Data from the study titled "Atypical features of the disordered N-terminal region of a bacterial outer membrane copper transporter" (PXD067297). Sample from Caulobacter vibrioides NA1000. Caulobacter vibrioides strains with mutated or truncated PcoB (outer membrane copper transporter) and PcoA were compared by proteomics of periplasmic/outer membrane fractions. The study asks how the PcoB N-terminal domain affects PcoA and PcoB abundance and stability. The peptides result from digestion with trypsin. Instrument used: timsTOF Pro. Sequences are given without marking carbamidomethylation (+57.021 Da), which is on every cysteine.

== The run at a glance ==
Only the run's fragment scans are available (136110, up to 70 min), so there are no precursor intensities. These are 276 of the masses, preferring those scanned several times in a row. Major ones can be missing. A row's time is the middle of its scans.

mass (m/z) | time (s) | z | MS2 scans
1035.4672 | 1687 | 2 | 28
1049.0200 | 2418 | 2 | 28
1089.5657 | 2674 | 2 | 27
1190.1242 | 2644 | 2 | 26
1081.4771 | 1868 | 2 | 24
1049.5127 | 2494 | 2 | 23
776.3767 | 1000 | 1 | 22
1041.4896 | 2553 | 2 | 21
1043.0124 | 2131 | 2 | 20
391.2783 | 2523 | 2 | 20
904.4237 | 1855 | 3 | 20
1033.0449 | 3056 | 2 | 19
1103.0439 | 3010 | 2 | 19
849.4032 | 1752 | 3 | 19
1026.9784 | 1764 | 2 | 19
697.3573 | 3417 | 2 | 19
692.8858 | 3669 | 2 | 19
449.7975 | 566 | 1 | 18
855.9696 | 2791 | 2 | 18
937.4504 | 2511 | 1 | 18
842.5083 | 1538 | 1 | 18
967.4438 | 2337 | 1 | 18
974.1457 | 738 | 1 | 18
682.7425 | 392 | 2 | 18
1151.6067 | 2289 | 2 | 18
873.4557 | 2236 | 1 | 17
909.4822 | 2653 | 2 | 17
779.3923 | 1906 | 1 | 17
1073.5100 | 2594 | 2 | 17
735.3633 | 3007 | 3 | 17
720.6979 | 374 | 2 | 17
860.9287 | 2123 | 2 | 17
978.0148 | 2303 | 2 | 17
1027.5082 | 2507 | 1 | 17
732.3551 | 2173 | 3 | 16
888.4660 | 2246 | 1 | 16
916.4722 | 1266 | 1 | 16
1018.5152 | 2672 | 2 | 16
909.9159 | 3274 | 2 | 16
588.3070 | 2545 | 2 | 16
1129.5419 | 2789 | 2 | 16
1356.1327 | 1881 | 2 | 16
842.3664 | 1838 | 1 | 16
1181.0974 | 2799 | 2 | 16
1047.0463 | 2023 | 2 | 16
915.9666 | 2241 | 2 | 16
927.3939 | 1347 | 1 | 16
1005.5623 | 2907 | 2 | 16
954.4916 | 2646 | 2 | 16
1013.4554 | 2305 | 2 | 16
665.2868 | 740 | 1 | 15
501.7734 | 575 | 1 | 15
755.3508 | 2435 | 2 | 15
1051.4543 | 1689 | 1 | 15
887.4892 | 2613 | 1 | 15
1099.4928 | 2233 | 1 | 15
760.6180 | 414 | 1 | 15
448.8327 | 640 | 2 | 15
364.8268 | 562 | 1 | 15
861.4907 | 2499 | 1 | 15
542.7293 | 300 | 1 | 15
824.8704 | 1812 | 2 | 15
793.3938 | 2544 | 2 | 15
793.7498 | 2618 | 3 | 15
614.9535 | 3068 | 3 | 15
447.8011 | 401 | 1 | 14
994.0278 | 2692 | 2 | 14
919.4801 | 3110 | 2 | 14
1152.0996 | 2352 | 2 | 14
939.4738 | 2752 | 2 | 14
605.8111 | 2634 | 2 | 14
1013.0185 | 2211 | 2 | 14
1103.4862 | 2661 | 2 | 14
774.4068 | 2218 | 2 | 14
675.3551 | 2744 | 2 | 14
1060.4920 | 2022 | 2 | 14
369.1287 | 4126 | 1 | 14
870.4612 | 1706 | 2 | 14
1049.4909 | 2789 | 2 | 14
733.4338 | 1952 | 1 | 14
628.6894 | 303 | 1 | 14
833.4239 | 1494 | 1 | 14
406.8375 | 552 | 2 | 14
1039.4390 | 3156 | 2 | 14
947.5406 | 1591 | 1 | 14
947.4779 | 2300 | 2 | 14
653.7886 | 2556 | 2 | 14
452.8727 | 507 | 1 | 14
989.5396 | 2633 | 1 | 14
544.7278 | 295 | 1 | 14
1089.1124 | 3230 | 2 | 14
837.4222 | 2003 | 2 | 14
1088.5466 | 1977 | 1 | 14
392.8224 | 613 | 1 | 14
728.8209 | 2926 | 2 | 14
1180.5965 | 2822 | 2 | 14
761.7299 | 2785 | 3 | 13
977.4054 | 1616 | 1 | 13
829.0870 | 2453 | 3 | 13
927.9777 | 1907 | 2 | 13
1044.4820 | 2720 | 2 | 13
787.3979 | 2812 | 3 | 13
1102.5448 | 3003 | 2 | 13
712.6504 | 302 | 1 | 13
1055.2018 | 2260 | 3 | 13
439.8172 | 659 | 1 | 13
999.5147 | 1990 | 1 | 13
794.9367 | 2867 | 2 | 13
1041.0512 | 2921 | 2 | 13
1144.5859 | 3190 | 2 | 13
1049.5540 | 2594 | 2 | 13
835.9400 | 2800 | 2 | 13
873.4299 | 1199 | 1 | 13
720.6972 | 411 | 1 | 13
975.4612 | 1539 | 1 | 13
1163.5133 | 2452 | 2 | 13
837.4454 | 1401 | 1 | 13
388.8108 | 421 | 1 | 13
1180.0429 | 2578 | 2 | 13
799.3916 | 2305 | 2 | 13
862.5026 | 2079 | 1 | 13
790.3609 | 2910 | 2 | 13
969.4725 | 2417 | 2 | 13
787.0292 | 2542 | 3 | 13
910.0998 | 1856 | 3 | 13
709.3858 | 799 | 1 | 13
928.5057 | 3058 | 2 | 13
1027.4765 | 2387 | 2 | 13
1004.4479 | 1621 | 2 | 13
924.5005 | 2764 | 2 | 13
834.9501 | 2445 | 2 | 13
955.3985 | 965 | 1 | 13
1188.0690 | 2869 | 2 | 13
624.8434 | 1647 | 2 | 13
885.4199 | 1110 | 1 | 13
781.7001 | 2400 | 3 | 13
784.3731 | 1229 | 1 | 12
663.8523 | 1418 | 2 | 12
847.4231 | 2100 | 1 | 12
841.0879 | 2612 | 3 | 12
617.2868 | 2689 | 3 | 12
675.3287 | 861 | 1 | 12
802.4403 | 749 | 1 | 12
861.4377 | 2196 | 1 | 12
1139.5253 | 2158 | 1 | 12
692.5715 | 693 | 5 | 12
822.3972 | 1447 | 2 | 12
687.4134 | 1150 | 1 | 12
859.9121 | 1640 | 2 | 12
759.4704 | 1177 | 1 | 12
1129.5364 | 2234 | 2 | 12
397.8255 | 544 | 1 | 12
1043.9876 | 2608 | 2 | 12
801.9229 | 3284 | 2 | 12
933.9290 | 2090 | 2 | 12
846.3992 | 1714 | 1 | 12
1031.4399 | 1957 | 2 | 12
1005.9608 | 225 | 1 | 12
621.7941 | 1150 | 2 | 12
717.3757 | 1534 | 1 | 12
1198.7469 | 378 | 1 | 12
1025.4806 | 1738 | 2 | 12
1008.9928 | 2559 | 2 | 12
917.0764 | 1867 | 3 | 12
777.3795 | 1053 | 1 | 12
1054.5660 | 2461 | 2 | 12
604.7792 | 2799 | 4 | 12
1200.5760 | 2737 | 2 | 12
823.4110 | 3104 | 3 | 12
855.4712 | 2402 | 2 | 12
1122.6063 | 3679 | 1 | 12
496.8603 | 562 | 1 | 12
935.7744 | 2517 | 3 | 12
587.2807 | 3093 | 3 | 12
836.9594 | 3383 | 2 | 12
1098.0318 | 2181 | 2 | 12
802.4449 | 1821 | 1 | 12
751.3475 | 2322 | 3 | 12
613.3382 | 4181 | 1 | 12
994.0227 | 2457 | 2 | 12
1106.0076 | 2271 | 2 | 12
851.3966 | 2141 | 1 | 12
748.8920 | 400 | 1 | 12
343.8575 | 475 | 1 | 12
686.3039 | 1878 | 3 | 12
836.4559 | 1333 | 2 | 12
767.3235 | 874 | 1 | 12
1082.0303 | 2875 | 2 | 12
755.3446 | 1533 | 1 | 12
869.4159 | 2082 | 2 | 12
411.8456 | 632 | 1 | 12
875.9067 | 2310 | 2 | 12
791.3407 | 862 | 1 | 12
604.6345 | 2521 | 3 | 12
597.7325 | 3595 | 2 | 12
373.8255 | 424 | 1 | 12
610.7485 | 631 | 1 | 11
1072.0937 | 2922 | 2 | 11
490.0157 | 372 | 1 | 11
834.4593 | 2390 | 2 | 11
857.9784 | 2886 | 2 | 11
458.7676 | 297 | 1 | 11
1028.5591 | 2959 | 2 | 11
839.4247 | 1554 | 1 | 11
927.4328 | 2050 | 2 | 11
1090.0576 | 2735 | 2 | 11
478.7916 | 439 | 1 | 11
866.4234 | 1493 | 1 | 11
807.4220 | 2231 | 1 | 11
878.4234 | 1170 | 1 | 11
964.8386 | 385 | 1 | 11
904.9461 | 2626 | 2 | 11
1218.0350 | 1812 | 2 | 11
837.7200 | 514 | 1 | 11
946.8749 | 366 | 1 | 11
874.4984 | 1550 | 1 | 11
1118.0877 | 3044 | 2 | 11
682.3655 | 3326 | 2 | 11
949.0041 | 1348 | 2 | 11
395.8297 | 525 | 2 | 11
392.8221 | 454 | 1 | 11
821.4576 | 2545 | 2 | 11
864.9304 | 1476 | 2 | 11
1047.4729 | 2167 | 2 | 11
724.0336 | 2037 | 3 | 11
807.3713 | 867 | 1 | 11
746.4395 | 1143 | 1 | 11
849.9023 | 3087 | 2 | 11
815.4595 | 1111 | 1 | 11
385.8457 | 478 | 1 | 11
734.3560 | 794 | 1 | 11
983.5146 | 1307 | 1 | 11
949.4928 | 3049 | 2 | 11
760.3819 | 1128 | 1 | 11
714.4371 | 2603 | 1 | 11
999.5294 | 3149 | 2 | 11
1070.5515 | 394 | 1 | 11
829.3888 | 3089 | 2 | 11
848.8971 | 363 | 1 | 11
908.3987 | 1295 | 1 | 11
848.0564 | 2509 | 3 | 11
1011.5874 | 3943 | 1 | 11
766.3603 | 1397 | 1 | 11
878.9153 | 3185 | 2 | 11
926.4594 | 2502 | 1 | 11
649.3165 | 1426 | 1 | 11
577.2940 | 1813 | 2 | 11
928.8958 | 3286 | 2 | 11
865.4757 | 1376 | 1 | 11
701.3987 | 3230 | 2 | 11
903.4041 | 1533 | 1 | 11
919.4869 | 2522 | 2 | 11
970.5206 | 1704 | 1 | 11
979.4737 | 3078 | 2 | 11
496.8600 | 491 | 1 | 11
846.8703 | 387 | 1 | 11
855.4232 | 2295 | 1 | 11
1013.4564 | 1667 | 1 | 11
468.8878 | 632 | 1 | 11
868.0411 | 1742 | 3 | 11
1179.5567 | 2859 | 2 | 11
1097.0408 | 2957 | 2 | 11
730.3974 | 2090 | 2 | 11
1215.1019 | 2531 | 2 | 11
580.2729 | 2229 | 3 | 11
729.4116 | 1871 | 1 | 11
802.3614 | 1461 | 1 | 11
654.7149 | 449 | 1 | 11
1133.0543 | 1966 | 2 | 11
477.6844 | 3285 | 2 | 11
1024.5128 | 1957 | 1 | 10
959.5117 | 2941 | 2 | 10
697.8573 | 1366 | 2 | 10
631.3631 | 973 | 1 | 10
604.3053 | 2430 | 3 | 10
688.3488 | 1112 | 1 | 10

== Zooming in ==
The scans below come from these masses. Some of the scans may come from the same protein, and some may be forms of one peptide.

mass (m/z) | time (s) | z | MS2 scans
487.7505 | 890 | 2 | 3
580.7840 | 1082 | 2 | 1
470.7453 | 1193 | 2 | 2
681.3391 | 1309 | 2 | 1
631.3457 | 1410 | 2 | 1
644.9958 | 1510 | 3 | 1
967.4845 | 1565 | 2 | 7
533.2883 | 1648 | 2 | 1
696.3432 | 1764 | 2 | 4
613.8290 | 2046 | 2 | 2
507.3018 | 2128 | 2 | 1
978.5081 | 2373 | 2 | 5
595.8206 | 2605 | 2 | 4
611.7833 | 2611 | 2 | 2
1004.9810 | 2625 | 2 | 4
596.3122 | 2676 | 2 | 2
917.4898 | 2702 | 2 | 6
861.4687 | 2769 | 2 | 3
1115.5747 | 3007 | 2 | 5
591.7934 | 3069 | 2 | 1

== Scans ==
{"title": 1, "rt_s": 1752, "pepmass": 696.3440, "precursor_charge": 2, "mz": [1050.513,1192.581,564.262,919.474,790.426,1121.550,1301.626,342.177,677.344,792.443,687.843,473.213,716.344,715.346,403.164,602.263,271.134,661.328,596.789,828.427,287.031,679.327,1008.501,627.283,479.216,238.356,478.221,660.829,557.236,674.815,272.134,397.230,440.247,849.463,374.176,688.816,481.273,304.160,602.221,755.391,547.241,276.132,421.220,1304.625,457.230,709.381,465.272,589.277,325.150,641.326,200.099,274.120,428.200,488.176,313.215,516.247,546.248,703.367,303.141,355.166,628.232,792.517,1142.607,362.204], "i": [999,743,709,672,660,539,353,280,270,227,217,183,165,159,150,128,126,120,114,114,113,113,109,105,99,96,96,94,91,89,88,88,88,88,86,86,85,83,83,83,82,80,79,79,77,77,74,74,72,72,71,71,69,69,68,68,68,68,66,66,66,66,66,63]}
Peak annotations:
362.204  y4
564.262  y6
677.344  y7
790.426  y8
919.474  y9
1050.513  y10
1121.550  y11
1192.581  y12
596.789  y12 2+
660.829  y13 2+
342.177  b4
473.213  b5
602.263  b6
715.346  b7
828.427  b8
546.248  y6-H2O
547.241  y6-NH3
325.150  b4-NH3
687.843  p-NH3 2+
274.120  AAM internal
374.176  MQ(deam)L internal
403.164  AAMQ(deam) internal
661.328  y13 2+ isotope
Plausible peptides: {"AQAAMQ(deam)LIDSGSAK": 0.99}
Source protein: Conserved hypothetical membrane protein (CCNA_01724, A0A0H3C8N5)

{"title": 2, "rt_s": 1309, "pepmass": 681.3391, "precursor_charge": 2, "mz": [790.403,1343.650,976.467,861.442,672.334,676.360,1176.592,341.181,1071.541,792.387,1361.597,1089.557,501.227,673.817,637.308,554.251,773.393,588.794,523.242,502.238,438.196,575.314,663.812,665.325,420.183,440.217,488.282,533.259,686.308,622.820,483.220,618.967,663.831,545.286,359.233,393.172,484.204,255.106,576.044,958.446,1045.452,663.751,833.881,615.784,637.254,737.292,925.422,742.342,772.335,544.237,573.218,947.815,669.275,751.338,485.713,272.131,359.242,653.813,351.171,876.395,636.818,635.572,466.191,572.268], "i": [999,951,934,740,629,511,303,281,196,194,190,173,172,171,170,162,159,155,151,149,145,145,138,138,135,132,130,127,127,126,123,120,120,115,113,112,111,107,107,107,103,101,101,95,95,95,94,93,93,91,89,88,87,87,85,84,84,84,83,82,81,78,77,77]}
Peak annotations:
359.242  y3
488.282  y4
575.314  y5
676.360  y6
790.403  y7
861.442  y8
976.467  y9
1089.557  y10
545.286  y10 2+
1176.592  y11
588.794  y11 2+
501.227  b5
572.268  b6
686.308  b7
958.446  y9-H2O
1071.541  y10-H2O
636.818  y12-H2O 2+
637.308  y12-NH3 2+
255.106  b3-H2O
483.220  b5-H2O
484.204  b5-NH3
554.251  b6-H2O
669.275  b7-NH3
672.334  p-H2O 2+
Plausible peptides: {"ANSLDANTSEAIR": 0.99}
Source protein: Conserved hypothetical membrane protein (CCNA_01724, A0A0H3C8N5)

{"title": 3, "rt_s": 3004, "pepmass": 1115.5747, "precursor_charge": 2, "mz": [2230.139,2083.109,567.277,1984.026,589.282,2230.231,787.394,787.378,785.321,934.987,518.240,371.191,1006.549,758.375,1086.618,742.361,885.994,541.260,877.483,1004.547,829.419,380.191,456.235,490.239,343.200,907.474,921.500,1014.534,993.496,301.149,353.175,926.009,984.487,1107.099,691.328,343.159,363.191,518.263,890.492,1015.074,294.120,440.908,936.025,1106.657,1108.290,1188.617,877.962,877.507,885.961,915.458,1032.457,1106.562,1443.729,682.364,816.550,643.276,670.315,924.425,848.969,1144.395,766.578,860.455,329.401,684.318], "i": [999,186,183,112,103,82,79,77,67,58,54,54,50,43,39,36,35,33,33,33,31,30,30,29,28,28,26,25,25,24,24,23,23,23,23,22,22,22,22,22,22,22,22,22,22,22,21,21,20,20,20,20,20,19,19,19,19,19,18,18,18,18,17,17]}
Peak annotations:
518.240  y5
589.282  y6
787.378  y8
1014.534  y19 2+
567.277  b5
860.455  b8
1086.618  b10
934.987  b18 2+
1984.026  b19
2083.109  b20
926.009  b18-H2O 2+
1106.562  p-H2O 2+
2230.139  p
343.159  AGVD internal
371.191  GVDV internal
541.260  PTAGVD internal
Plausible peptides: {"AMVHQPPVLILDEPTAGVDVE": 0.99}
Source protein: ABC transporter ATP-binding protein (CCNA_00188, A0A0H3C4N4)

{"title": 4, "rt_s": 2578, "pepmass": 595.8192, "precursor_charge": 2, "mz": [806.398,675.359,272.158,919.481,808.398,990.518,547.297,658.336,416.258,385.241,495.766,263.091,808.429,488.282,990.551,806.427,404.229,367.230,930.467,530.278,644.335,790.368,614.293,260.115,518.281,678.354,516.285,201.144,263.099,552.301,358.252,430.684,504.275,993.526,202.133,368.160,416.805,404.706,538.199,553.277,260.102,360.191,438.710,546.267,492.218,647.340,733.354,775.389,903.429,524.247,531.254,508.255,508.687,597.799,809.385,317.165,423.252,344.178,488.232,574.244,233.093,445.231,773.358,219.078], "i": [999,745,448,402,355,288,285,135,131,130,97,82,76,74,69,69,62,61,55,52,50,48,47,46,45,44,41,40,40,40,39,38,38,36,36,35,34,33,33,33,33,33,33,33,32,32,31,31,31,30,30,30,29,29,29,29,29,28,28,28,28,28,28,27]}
Peak annotations:
416.258  y4
547.297  y5
675.359  y6
806.398  y7
919.481  y8
990.518  y9
495.766  y9 2+
552.301  y10 2+
272.158  b3
385.241  b4
516.285  b5
644.335  b6
775.389  b7
903.429  b9
530.278  y5-NH3
658.336  y6-NH3
367.230  b4-H2O
260.102  MQ internal
Plausible peptides: {"SLALMQMGAIR": 0.99}
Source protein: Conserved hypothetical membrane protein (CCNA_01724, A0A0H3C8N5)

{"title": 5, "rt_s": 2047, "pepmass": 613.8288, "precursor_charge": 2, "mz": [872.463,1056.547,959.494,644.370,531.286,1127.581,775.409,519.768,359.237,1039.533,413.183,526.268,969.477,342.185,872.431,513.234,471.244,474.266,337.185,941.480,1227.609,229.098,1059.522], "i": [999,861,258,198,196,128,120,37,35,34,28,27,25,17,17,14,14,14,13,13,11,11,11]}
Peak annotations:
359.237  y3
474.266  y4
531.286  y5
644.370  y6
775.409  y7
872.463  y8
959.494  y9
1056.547  y10
1127.581  y11
941.480  y9-H2O
471.244  y9-H2O 2+
519.768  y10-H2O 2+
337.185  b4-H2O
229.098  PM internal
342.185  PMI internal
413.183  PSPM internal
526.268  PSPMI internal
Plausible peptides: {"VAPSPMIGDLAR": 0.99}
Source protein: Conserved hypothetical membrane protein (CCNA_01724, A0A0H3C8N5)

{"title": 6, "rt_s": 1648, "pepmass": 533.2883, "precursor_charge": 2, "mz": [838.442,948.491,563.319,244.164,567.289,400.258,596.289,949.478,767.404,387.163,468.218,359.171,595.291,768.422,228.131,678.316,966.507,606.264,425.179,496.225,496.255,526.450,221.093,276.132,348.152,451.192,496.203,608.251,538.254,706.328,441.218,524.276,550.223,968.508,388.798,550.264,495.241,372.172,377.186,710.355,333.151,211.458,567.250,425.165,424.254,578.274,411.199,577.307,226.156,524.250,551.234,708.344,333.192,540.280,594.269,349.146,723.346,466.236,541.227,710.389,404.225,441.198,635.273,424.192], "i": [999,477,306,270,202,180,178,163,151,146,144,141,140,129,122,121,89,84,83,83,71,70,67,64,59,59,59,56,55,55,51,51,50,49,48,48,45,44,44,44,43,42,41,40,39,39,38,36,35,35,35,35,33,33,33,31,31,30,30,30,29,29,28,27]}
Peak annotations:
244.164  y2
400.258  y4
563.319  y5
710.389  y6
767.404  y7
838.442  y8
966.507  y9
228.131  b2
723.346  b7
226.156  y2-H2O
949.478  y9-NH3
706.328  b7-NH3
524.276  p-H2O 2+
276.132  AGF internal
425.179  GFYG internal
Plausible peptides: {"VQAGFYGVPK": 0.99}
Source protein: ABC transporter ATP-binding protein (CCNA_00188, A0A0H3C4N4)

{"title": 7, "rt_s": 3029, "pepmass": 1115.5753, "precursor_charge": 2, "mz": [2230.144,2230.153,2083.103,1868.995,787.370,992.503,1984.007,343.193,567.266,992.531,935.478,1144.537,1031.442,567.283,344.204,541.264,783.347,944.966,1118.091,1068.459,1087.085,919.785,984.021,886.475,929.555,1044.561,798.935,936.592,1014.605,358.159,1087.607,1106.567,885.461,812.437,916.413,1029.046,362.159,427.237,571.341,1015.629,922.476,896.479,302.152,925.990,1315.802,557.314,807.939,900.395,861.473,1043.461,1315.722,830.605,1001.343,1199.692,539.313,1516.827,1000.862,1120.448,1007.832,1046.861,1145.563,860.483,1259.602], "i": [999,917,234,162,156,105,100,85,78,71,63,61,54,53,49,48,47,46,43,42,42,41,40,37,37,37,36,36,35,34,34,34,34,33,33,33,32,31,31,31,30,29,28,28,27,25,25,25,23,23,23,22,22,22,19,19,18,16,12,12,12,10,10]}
Same precursor as scan 3 and at about the same time. Shared peaks include that scan's b5, b19, b20 and y8.
Peak annotations:
362.159  y3
787.370  y8
916.413  y9
1031.442  y10
1144.537  y11
302.152  b3
567.266  b5
1199.692  b11
885.461  b17 2+
1868.995  b18
1984.007  b19
992.503  b19 2+
2083.103  b20
812.437  b15-H2O 2+
925.990  b18-H2O 2+
1106.567  p-H2O 2+
2230.144  p
358.159  LDE internal
Plausible peptides: {"AMVHQPPVLILDEPTAGVDVE": 0.99}
Source protein: ABC transporter ATP-binding protein (CCNA_00188, A0A0H3C4N4)

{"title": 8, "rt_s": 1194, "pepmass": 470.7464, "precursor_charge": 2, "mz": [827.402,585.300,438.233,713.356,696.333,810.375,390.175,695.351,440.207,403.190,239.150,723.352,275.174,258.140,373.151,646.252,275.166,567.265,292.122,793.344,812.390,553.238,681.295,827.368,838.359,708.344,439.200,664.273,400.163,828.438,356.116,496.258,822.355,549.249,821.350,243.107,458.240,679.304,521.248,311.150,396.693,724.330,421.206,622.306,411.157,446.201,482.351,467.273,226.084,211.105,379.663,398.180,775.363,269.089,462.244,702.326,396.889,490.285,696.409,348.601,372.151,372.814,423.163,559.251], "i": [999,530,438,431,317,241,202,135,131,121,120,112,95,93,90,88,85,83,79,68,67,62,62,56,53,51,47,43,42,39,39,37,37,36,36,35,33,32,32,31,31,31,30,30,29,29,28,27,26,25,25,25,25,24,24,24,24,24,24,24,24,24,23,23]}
Peak annotations:
438.233  y3
585.300  y4
713.356  y5
827.402  y6
258.140  y2-NH3
421.206  y3-NH3
696.333  y5-NH3
810.375  y6-NH3
211.105  b2-NH3
243.107  NQ internal
390.175  NQF internal
553.238  NQFY internal
Plausible peptides: {"INQFYQK": 0.99}
Source protein: Alpha-S2-casein (CSN1S2, P02663, Bos taurus), a common contaminant

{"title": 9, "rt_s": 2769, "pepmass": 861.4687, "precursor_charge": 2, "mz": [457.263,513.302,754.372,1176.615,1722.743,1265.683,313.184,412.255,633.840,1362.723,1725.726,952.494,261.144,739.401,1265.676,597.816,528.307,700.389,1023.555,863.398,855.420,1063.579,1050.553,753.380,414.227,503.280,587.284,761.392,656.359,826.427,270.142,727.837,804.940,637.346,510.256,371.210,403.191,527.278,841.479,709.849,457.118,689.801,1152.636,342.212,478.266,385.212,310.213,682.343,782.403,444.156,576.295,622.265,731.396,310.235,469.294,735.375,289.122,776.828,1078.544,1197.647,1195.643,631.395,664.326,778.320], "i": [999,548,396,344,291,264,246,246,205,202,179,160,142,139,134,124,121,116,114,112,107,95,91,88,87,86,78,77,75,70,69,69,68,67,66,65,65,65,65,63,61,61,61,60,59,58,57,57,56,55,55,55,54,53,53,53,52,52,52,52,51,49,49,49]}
Peak annotations:
261.144  y2
457.263  y4
528.307  y5
700.389  y7
313.184  b3
412.255  b4
513.302  b5
739.401  b7
826.427  b8
1265.676  b13
1362.723  b14
1176.615  b12-H2O
310.213  PVL internal
510.256  PESPV internal
Plausible peptides: {"NVVVTPESPVTAAPVLE": 0.99}
Source protein: ABC transporter ATP-binding protein (CCNA_00188, A0A0H3C4N4)

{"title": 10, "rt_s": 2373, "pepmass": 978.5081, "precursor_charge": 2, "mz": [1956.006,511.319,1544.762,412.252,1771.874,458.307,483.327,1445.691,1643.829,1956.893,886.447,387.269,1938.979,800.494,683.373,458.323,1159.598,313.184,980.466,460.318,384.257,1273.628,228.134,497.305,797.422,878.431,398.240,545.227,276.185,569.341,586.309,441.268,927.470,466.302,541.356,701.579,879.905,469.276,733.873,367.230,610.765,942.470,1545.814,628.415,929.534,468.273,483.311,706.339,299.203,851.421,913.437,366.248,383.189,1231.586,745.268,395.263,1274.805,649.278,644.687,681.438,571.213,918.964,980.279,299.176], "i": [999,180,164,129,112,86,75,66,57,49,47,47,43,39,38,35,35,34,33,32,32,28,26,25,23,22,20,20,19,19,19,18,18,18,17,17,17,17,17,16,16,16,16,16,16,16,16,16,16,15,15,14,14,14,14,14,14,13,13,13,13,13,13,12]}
Peak annotations: nothing assigned
Plausible peptides: no peptide assigned
Some peaks fit a peptide that may have been co-isolated: ALAGVTGDNDDQTAGIAIVR (2+, m/z 979.01): b4 313.184, y3 387.269, y4 458.307, y6 628.415, y8 800.494

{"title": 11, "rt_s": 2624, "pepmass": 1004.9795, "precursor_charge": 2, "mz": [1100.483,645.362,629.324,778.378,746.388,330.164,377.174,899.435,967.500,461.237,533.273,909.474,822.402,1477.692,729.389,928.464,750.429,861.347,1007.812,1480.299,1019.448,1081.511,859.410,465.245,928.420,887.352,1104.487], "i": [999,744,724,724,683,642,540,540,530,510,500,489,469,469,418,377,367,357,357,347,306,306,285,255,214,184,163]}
Peak annotations:
928.420  y9
1100.483  y11
1477.692  y14
461.237  b4
645.362  b6
909.474  b8
1081.511  b10
Plausible peptides: {"DVFVALTYGDPNAADPTKD": 0.80}
Source protein: ABC transporter ATP-binding protein (CCNA_00188, A0A0H3C4N4), if the peptide is right

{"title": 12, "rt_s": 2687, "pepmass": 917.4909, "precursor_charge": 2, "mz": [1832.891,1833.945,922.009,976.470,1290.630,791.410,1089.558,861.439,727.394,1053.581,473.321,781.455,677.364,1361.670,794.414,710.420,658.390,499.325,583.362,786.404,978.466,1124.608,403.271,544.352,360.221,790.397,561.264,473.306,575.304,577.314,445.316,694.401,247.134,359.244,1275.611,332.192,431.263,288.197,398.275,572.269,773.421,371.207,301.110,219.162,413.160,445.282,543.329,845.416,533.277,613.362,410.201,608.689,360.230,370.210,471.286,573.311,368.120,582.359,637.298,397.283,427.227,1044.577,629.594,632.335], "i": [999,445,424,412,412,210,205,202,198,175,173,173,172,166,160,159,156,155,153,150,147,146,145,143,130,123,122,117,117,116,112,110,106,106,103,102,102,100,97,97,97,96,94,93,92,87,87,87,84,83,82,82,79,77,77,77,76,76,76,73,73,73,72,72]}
Relative to scan 2, the neutral mass is about 472.30 Da heavier. The peaks in common include scan 2's y3, y5, y7, y8, y9 and y10. Shifted by that mass: that scan's b6 to 1044.577 (b10 here).
Peak annotations:
359.244  y3
575.304  y5
790.397  y7
861.439  y8
976.470  y9
1089.558  y10
1290.630  y12
1361.670  y13
794.414  y15 2+
360.230  b3
473.306  b4
544.352  b5
658.390  b6
1044.577  b10
637.298  y12-NH3 2+
445.316  a4
397.283  VILA internal
Plausible peptides: {"FVILANSLDANTSEAIR": 0.99}
Source protein: Conserved hypothetical membrane protein (CCNA_01724, A0A0H3C8N5)

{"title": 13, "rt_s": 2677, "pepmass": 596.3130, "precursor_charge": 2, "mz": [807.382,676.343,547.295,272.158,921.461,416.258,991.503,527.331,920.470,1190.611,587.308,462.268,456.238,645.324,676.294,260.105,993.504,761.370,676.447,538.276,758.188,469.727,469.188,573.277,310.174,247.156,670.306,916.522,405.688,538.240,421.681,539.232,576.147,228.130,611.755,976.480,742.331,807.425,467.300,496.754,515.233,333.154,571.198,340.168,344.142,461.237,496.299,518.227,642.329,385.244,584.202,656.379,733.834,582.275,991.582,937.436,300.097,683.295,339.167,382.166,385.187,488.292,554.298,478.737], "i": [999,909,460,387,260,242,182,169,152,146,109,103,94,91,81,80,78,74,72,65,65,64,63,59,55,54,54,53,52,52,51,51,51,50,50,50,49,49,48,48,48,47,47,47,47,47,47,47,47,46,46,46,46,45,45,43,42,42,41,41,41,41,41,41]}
Relative to scan 4, this peptide measures about 0.99 Da heavier. The peaks in common include scan 4's b3, b4, y4 and y5. Shifted by that mass: that scan's b6 to 645.324, y6 to 676.343, y7 to 807.382, y8 to 920.470, y9 to 991.503.
Peak annotations:
416.258  y4
547.295  y5
676.343  y6
807.382  y7
920.470  y8
991.503  y9
272.158  b3
385.244  b4
645.324  b6
587.308  p-H2O 2+
260.105  MGA internal
Plausible peptides: {"SLALMQ(deam)MGAIR": 0.99}
Source protein: Conserved hypothetical membrane protein (CCNA_01724, A0A0H3C8N5)

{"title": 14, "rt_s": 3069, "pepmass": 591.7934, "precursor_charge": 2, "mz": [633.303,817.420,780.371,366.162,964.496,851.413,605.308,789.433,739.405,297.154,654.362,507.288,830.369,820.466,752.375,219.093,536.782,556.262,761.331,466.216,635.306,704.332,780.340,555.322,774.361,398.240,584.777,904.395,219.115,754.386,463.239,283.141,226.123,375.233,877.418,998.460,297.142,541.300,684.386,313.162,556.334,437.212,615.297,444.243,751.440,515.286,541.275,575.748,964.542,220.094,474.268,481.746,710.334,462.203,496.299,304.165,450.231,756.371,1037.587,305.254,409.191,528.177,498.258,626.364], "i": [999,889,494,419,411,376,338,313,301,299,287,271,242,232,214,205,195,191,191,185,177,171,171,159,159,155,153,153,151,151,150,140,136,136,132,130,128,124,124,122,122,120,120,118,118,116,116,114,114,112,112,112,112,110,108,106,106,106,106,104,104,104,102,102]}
Peak annotations: nothing assigned
Plausible peptides: not identified

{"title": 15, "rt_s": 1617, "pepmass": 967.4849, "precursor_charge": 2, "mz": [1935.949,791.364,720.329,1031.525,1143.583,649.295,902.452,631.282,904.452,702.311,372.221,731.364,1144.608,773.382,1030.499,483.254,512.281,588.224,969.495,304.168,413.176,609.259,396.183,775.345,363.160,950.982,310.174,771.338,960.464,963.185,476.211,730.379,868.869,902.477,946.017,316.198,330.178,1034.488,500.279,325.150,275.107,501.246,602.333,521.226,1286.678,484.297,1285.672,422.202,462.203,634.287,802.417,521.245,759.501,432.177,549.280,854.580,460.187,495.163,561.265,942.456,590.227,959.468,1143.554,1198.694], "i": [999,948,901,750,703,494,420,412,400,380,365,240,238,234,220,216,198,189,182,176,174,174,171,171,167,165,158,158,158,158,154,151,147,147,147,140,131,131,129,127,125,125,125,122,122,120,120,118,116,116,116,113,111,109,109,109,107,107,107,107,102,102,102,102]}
Peak annotations:
372.221  y4
500.279  y5
730.379  y7
902.452  y9
1030.499  y10
1143.583  y11
1285.672  y13
521.226  b5
649.295  b6
720.329  b7
791.364  b8
904.452  b9
483.254  y5-NH3
631.282  b6-H2O
702.311  b7-H2O
1286.678  y13 isotope
Plausible peptides: {"ASQAYQAALQTAQ(deam)TQGPAK": 0.95}
Source protein: Conserved hypothetical membrane protein (CCNA_01724, A0A0H3C8N5)

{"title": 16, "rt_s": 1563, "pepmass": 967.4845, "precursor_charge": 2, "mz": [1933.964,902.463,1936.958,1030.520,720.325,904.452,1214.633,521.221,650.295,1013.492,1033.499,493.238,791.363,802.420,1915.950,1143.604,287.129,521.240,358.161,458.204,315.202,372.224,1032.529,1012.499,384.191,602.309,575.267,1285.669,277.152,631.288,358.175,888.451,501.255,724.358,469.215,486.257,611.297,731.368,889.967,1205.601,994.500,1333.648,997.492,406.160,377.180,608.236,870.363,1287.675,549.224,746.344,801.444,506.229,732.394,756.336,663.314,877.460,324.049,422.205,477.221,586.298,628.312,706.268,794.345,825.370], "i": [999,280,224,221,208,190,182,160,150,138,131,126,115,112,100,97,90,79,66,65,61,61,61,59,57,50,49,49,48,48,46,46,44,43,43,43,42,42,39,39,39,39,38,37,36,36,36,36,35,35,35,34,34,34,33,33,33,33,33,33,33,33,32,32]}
The same precursor as scan 15. A modification may sit on another residue here, which would move the fragments between the two sites. Recurring here: that scan's b7, b8, b9, y4, y9, y10, y11 and y13.
Peak annotations:
315.202  y3
372.224  y4
602.309  y6
902.463  y9
1030.520  y10
1143.604  y11
1214.633  y12
1285.669  y13
888.451  y17 2+
287.129  b3
358.175  b4
521.240  b5
720.325  b7
791.363  b8
904.452  b9
1032.529  b10
1012.499  y10-H2O
1013.492  y10-NH3
631.288  b6-H2O
493.238  a5
1933.964  p
Plausible peptides: {"ASQAYQAALQTAQTQ(deam)GPAK": 0.75, "ASQAYQAALQTAQ(deam)TQGPAK": 0.20}
Too few site-determining ions to place the modification firmly.
Source protein: Conserved hypothetical membrane protein (CCNA_01724, A0A0H3C8N5)

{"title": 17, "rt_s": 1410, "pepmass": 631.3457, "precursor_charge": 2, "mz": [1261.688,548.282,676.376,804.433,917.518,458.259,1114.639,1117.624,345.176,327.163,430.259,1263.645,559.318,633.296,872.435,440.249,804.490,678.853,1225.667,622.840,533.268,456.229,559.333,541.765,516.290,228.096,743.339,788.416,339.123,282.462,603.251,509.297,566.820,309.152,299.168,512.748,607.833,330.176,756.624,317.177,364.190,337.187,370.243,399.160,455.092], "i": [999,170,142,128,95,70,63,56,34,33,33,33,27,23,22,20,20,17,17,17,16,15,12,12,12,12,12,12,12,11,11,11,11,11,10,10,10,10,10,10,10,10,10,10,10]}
Peak annotations:
548.282  y4
676.376  y5
804.433  y6
917.518  y7
1117.624  y9
559.318  y9 2+
345.176  b4
458.259  b5
1114.639  b10
330.176  y5-NH3 2+
228.096  b3-H2O
327.163  b4-H2O
440.249  b5-H2O
622.840  p-NH3 2+
1261.688  p
370.243  LQK internal
Plausible peptides: {"GSTVLQKPFRE": 0.99}
Source protein: Single domain receiver protein MrrA (mrrA, A0A0H3CCE3)

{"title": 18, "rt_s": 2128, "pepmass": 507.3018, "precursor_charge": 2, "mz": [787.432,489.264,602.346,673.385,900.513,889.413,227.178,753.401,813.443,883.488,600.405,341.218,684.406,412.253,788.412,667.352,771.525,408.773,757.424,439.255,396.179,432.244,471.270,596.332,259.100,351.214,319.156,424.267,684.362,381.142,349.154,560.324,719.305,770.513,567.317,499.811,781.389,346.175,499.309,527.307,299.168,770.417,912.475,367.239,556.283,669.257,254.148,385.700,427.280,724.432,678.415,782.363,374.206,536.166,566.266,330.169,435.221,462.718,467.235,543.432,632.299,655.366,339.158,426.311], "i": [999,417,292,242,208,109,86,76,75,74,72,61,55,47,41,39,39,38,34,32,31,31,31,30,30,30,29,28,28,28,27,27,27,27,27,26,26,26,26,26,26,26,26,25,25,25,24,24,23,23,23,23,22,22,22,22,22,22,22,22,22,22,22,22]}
Peak annotations:
319.156  y3
432.244  y4
489.264  y5
602.346  y6
673.385  y7
787.432  y8
900.513  y9
227.178  b2
341.218  b3
412.253  b4
655.366  y7-H2O
385.700  y8-NH3 2+
883.488  y9-NH3
678.415  b7-NH3
299.168  LNA internal
Plausible peptides: {"LLNALGLGDK": 0.99}
Source protein: ABC transporter ATP-binding protein (CCNA_00188, A0A0H3C4N4)

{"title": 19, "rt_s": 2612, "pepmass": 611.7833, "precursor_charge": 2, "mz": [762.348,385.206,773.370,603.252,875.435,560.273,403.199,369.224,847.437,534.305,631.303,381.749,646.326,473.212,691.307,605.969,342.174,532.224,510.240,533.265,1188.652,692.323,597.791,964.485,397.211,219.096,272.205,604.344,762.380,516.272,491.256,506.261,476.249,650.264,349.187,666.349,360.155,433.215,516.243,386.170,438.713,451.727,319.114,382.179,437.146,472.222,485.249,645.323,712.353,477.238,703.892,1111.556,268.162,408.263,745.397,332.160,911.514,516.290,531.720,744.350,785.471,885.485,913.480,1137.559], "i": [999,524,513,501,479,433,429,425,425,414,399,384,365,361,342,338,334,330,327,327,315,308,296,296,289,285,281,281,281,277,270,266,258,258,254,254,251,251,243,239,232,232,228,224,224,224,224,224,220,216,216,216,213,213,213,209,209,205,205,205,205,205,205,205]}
Peak annotations:
219.096  y2
360.155  b3
691.307  b6
762.348  b7
875.435  b8
510.240  b5-H2O
744.350  b7-H2O
332.160  a3
847.437  a8
Plausible peptides: {"MDLPAYAIEAE": 0.99}
Source protein: ABC transporter ATP-binding protein (CCNA_00188, A0A0H3C4N4)

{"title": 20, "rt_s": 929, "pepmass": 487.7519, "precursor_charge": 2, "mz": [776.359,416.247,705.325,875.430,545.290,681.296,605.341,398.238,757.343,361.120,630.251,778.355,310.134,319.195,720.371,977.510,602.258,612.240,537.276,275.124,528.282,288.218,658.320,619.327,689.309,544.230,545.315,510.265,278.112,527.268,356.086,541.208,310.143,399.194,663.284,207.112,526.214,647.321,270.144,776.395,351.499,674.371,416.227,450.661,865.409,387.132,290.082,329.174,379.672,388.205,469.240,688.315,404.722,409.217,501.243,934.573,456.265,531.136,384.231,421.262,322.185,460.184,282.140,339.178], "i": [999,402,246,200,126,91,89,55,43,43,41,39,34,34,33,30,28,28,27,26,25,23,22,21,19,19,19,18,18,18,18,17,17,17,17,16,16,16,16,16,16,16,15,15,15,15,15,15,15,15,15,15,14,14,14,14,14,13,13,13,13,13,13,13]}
Peak annotations:
319.195  y3
416.247  y4
545.290  y5
705.325  y6
776.359  y7
875.430  y8
757.343  b7
398.238  y4-H2O
379.672  y7-H2O 2+
270.144  PTA internal
290.082  CE internal
387.132  CEP internal
460.184  VACE internal
Plausible peptides: {"VVACEPTAK": 0.99}
Source protein: ABC transporter ATP-binding protein (CCNA_00188, A0A0H3C4N4)

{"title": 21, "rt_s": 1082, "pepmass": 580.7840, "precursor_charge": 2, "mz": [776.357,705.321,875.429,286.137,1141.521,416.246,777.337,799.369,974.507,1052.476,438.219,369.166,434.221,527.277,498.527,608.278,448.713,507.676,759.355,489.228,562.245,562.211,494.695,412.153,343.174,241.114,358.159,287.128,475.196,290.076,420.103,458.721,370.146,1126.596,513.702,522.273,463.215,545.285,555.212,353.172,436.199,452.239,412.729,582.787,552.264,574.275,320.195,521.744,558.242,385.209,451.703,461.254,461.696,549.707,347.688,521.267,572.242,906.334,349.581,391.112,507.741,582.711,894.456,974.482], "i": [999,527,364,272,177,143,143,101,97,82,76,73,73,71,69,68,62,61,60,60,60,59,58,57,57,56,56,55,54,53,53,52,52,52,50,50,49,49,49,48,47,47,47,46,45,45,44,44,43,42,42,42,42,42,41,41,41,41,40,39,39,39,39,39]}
Against scan 20, this peptide measures about 186.06 Da heavier. Recurring here: scan 20's y4, y5, y6, y7 and y8.
Peak annotations:
416.246  y4
545.285  y5
705.321  y6
353.172  y6 2+
776.357  y7
875.429  y8
438.219  y8 2+
974.507  y9
552.264  y10 2+
286.137  b3
385.209  b4
527.277  y5-H2O
Plausible peptides: {"GEVVACEPTAK": 0.99}
Source protein: ABC transporter ATP-binding protein (CCNA_00188, A0A0H3C4N4)

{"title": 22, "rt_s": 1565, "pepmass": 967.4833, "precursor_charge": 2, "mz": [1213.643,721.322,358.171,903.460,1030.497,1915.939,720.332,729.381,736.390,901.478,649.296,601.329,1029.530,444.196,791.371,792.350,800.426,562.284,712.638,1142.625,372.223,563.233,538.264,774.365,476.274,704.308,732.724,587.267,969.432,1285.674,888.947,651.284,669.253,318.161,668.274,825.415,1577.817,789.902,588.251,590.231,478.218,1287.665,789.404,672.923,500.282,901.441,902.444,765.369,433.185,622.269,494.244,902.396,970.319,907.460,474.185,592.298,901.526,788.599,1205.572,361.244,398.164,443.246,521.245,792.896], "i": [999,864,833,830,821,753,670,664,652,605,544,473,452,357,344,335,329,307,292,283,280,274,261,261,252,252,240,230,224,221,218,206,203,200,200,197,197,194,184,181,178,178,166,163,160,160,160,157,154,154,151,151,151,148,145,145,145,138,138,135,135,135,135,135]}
Peak annotations: nothing assigned
Plausible peptides: unidentified

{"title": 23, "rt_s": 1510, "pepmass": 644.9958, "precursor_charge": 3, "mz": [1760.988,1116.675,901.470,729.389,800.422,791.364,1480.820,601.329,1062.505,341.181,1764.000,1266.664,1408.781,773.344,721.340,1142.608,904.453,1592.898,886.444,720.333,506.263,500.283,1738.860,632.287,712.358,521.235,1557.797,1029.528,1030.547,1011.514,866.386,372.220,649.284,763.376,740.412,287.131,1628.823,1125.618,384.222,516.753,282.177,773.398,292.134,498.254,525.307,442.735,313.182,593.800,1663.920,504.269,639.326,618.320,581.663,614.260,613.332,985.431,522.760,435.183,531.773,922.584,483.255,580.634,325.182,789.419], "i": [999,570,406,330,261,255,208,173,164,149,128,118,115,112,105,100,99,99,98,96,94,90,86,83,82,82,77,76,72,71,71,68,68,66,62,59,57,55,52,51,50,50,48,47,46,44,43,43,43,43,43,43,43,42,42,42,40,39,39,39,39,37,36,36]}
Against scan 15, this peptide measures about 0.99 Da lighter. Shared peaks include scan 15's b5, b6, b7, b8, b9, y4 and y5. Moved by the same mass: scan 15's y7 to 729.389, y9 to 901.470, y10 to 1029.528, y11 to 1142.608.
Peak annotations:
372.220  y4
500.283  y5
601.329  y6
729.389  y7
800.422  y8
901.470  y9
1029.528  y10
1142.608  y11
287.131  b3
521.235  b5
649.284  b6
720.333  b7
791.364  b8
904.453  b9
483.255  y5-NH3
712.358  y7-NH3
442.735  y9-NH3 2+
1011.514  y10-H2O
506.263  y10-H2O 2+
1266.664  y13-H2O
1557.797  y15-H2O
1628.823  y16-H2O
773.344  b8-H2O
886.444  b9-H2O
763.376  a8
639.326  p-NH3 3+
384.222  QAAL internal
Plausible peptides: {"ASQAYQAALQTAQTQGPAK": 0.99}
Source protein: Conserved hypothetical membrane protein (CCNA_01724, A0A0H3C8N5)

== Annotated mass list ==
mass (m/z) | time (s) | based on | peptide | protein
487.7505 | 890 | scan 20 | VVACEPTAK | ABC transporter ATP-binding protein (A0A0H3C4N4)
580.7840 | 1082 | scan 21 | GEVVACEPTAK | ABC transporter ATP-binding protein (A0A0H3C4N4)
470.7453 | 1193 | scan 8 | INQFYQK | CSN1S2 of Bos taurus, a contaminant
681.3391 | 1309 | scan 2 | ANSLDANTSEAIR | Conserved hypothetical membrane protein (A0A0H3C8N5)
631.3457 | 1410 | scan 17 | GSTVLQKPFRE | mrrA
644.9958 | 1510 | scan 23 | ASQAYQAALQTAQTQGPAK | Conserved hypothetical membrane protein (A0A0H3C8N5)
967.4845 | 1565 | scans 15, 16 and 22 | ASQAYQAALQTAQ(deam)TQGPAK | Conserved hypothetical membrane protein (A0A0H3C8N5)
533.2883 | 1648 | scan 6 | VQAGFYGVPK | ABC transporter ATP-binding protein (A0A0H3C4N4)
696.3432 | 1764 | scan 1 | AQAAMQ(deam)LIDSGSAK | Conserved hypothetical membrane protein (A0A0H3C8N5)
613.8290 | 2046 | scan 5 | VAPSPMIGDLAR | Conserved hypothetical membrane protein (A0A0H3C8N5)
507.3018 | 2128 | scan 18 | LLNALGLGDK | ABC transporter ATP-binding protein (A0A0H3C4N4)
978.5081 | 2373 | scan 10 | not assigned | -
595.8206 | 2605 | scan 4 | SLALMQMGAIR | Conserved hypothetical membrane protein (A0A0H3C8N5)
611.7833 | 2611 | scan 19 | MDLPAYAIEAE | ABC transporter ATP-binding protein (A0A0H3C4N4)
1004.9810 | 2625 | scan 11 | DVFVALTYGDPNAADPTKD (uncertain) | ABC transporter ATP-binding protein (A0A0H3C4N4), if the peptide is right
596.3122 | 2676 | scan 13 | SLALMQ(deam)MGAIR | Conserved hypothetical membrane protein (A0A0H3C8N5)
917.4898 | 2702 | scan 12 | FVILANSLDANTSEAIR | Conserved hypothetical membrane protein (A0A0H3C8N5)
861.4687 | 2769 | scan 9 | NVVVTPESPVTAAPVLE | ABC transporter ATP-binding protein (A0A0H3C4N4)
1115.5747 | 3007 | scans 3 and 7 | AMVHQPPVLILDEPTAGVDVE | ABC transporter ATP-binding protein (A0A0H3C4N4)
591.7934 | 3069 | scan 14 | not assigned | -

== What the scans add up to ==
- Scans 1, 2, 4, 5, 12, 13, 15, 16 and 23: 6 peptides of Conserved hypothetical membrane protein (CCNA_01724, A0A0H3C8N5). These scans cover residues 56-74, 92-102, 121-132, 187-203 and 206-219 of its 250 residues.
- Scans 3, 6, 7, 9, 18, 19, 20 and 21: 7 peptides of ABC transporter ATP-binding protein (CCNA_00188, A0A0H3C4N4). These scans cover residues 1-11, 109-118, 126-135, 156-176, 218-228 and 237-253 of its 320 residues. Scan 11 may belong here too.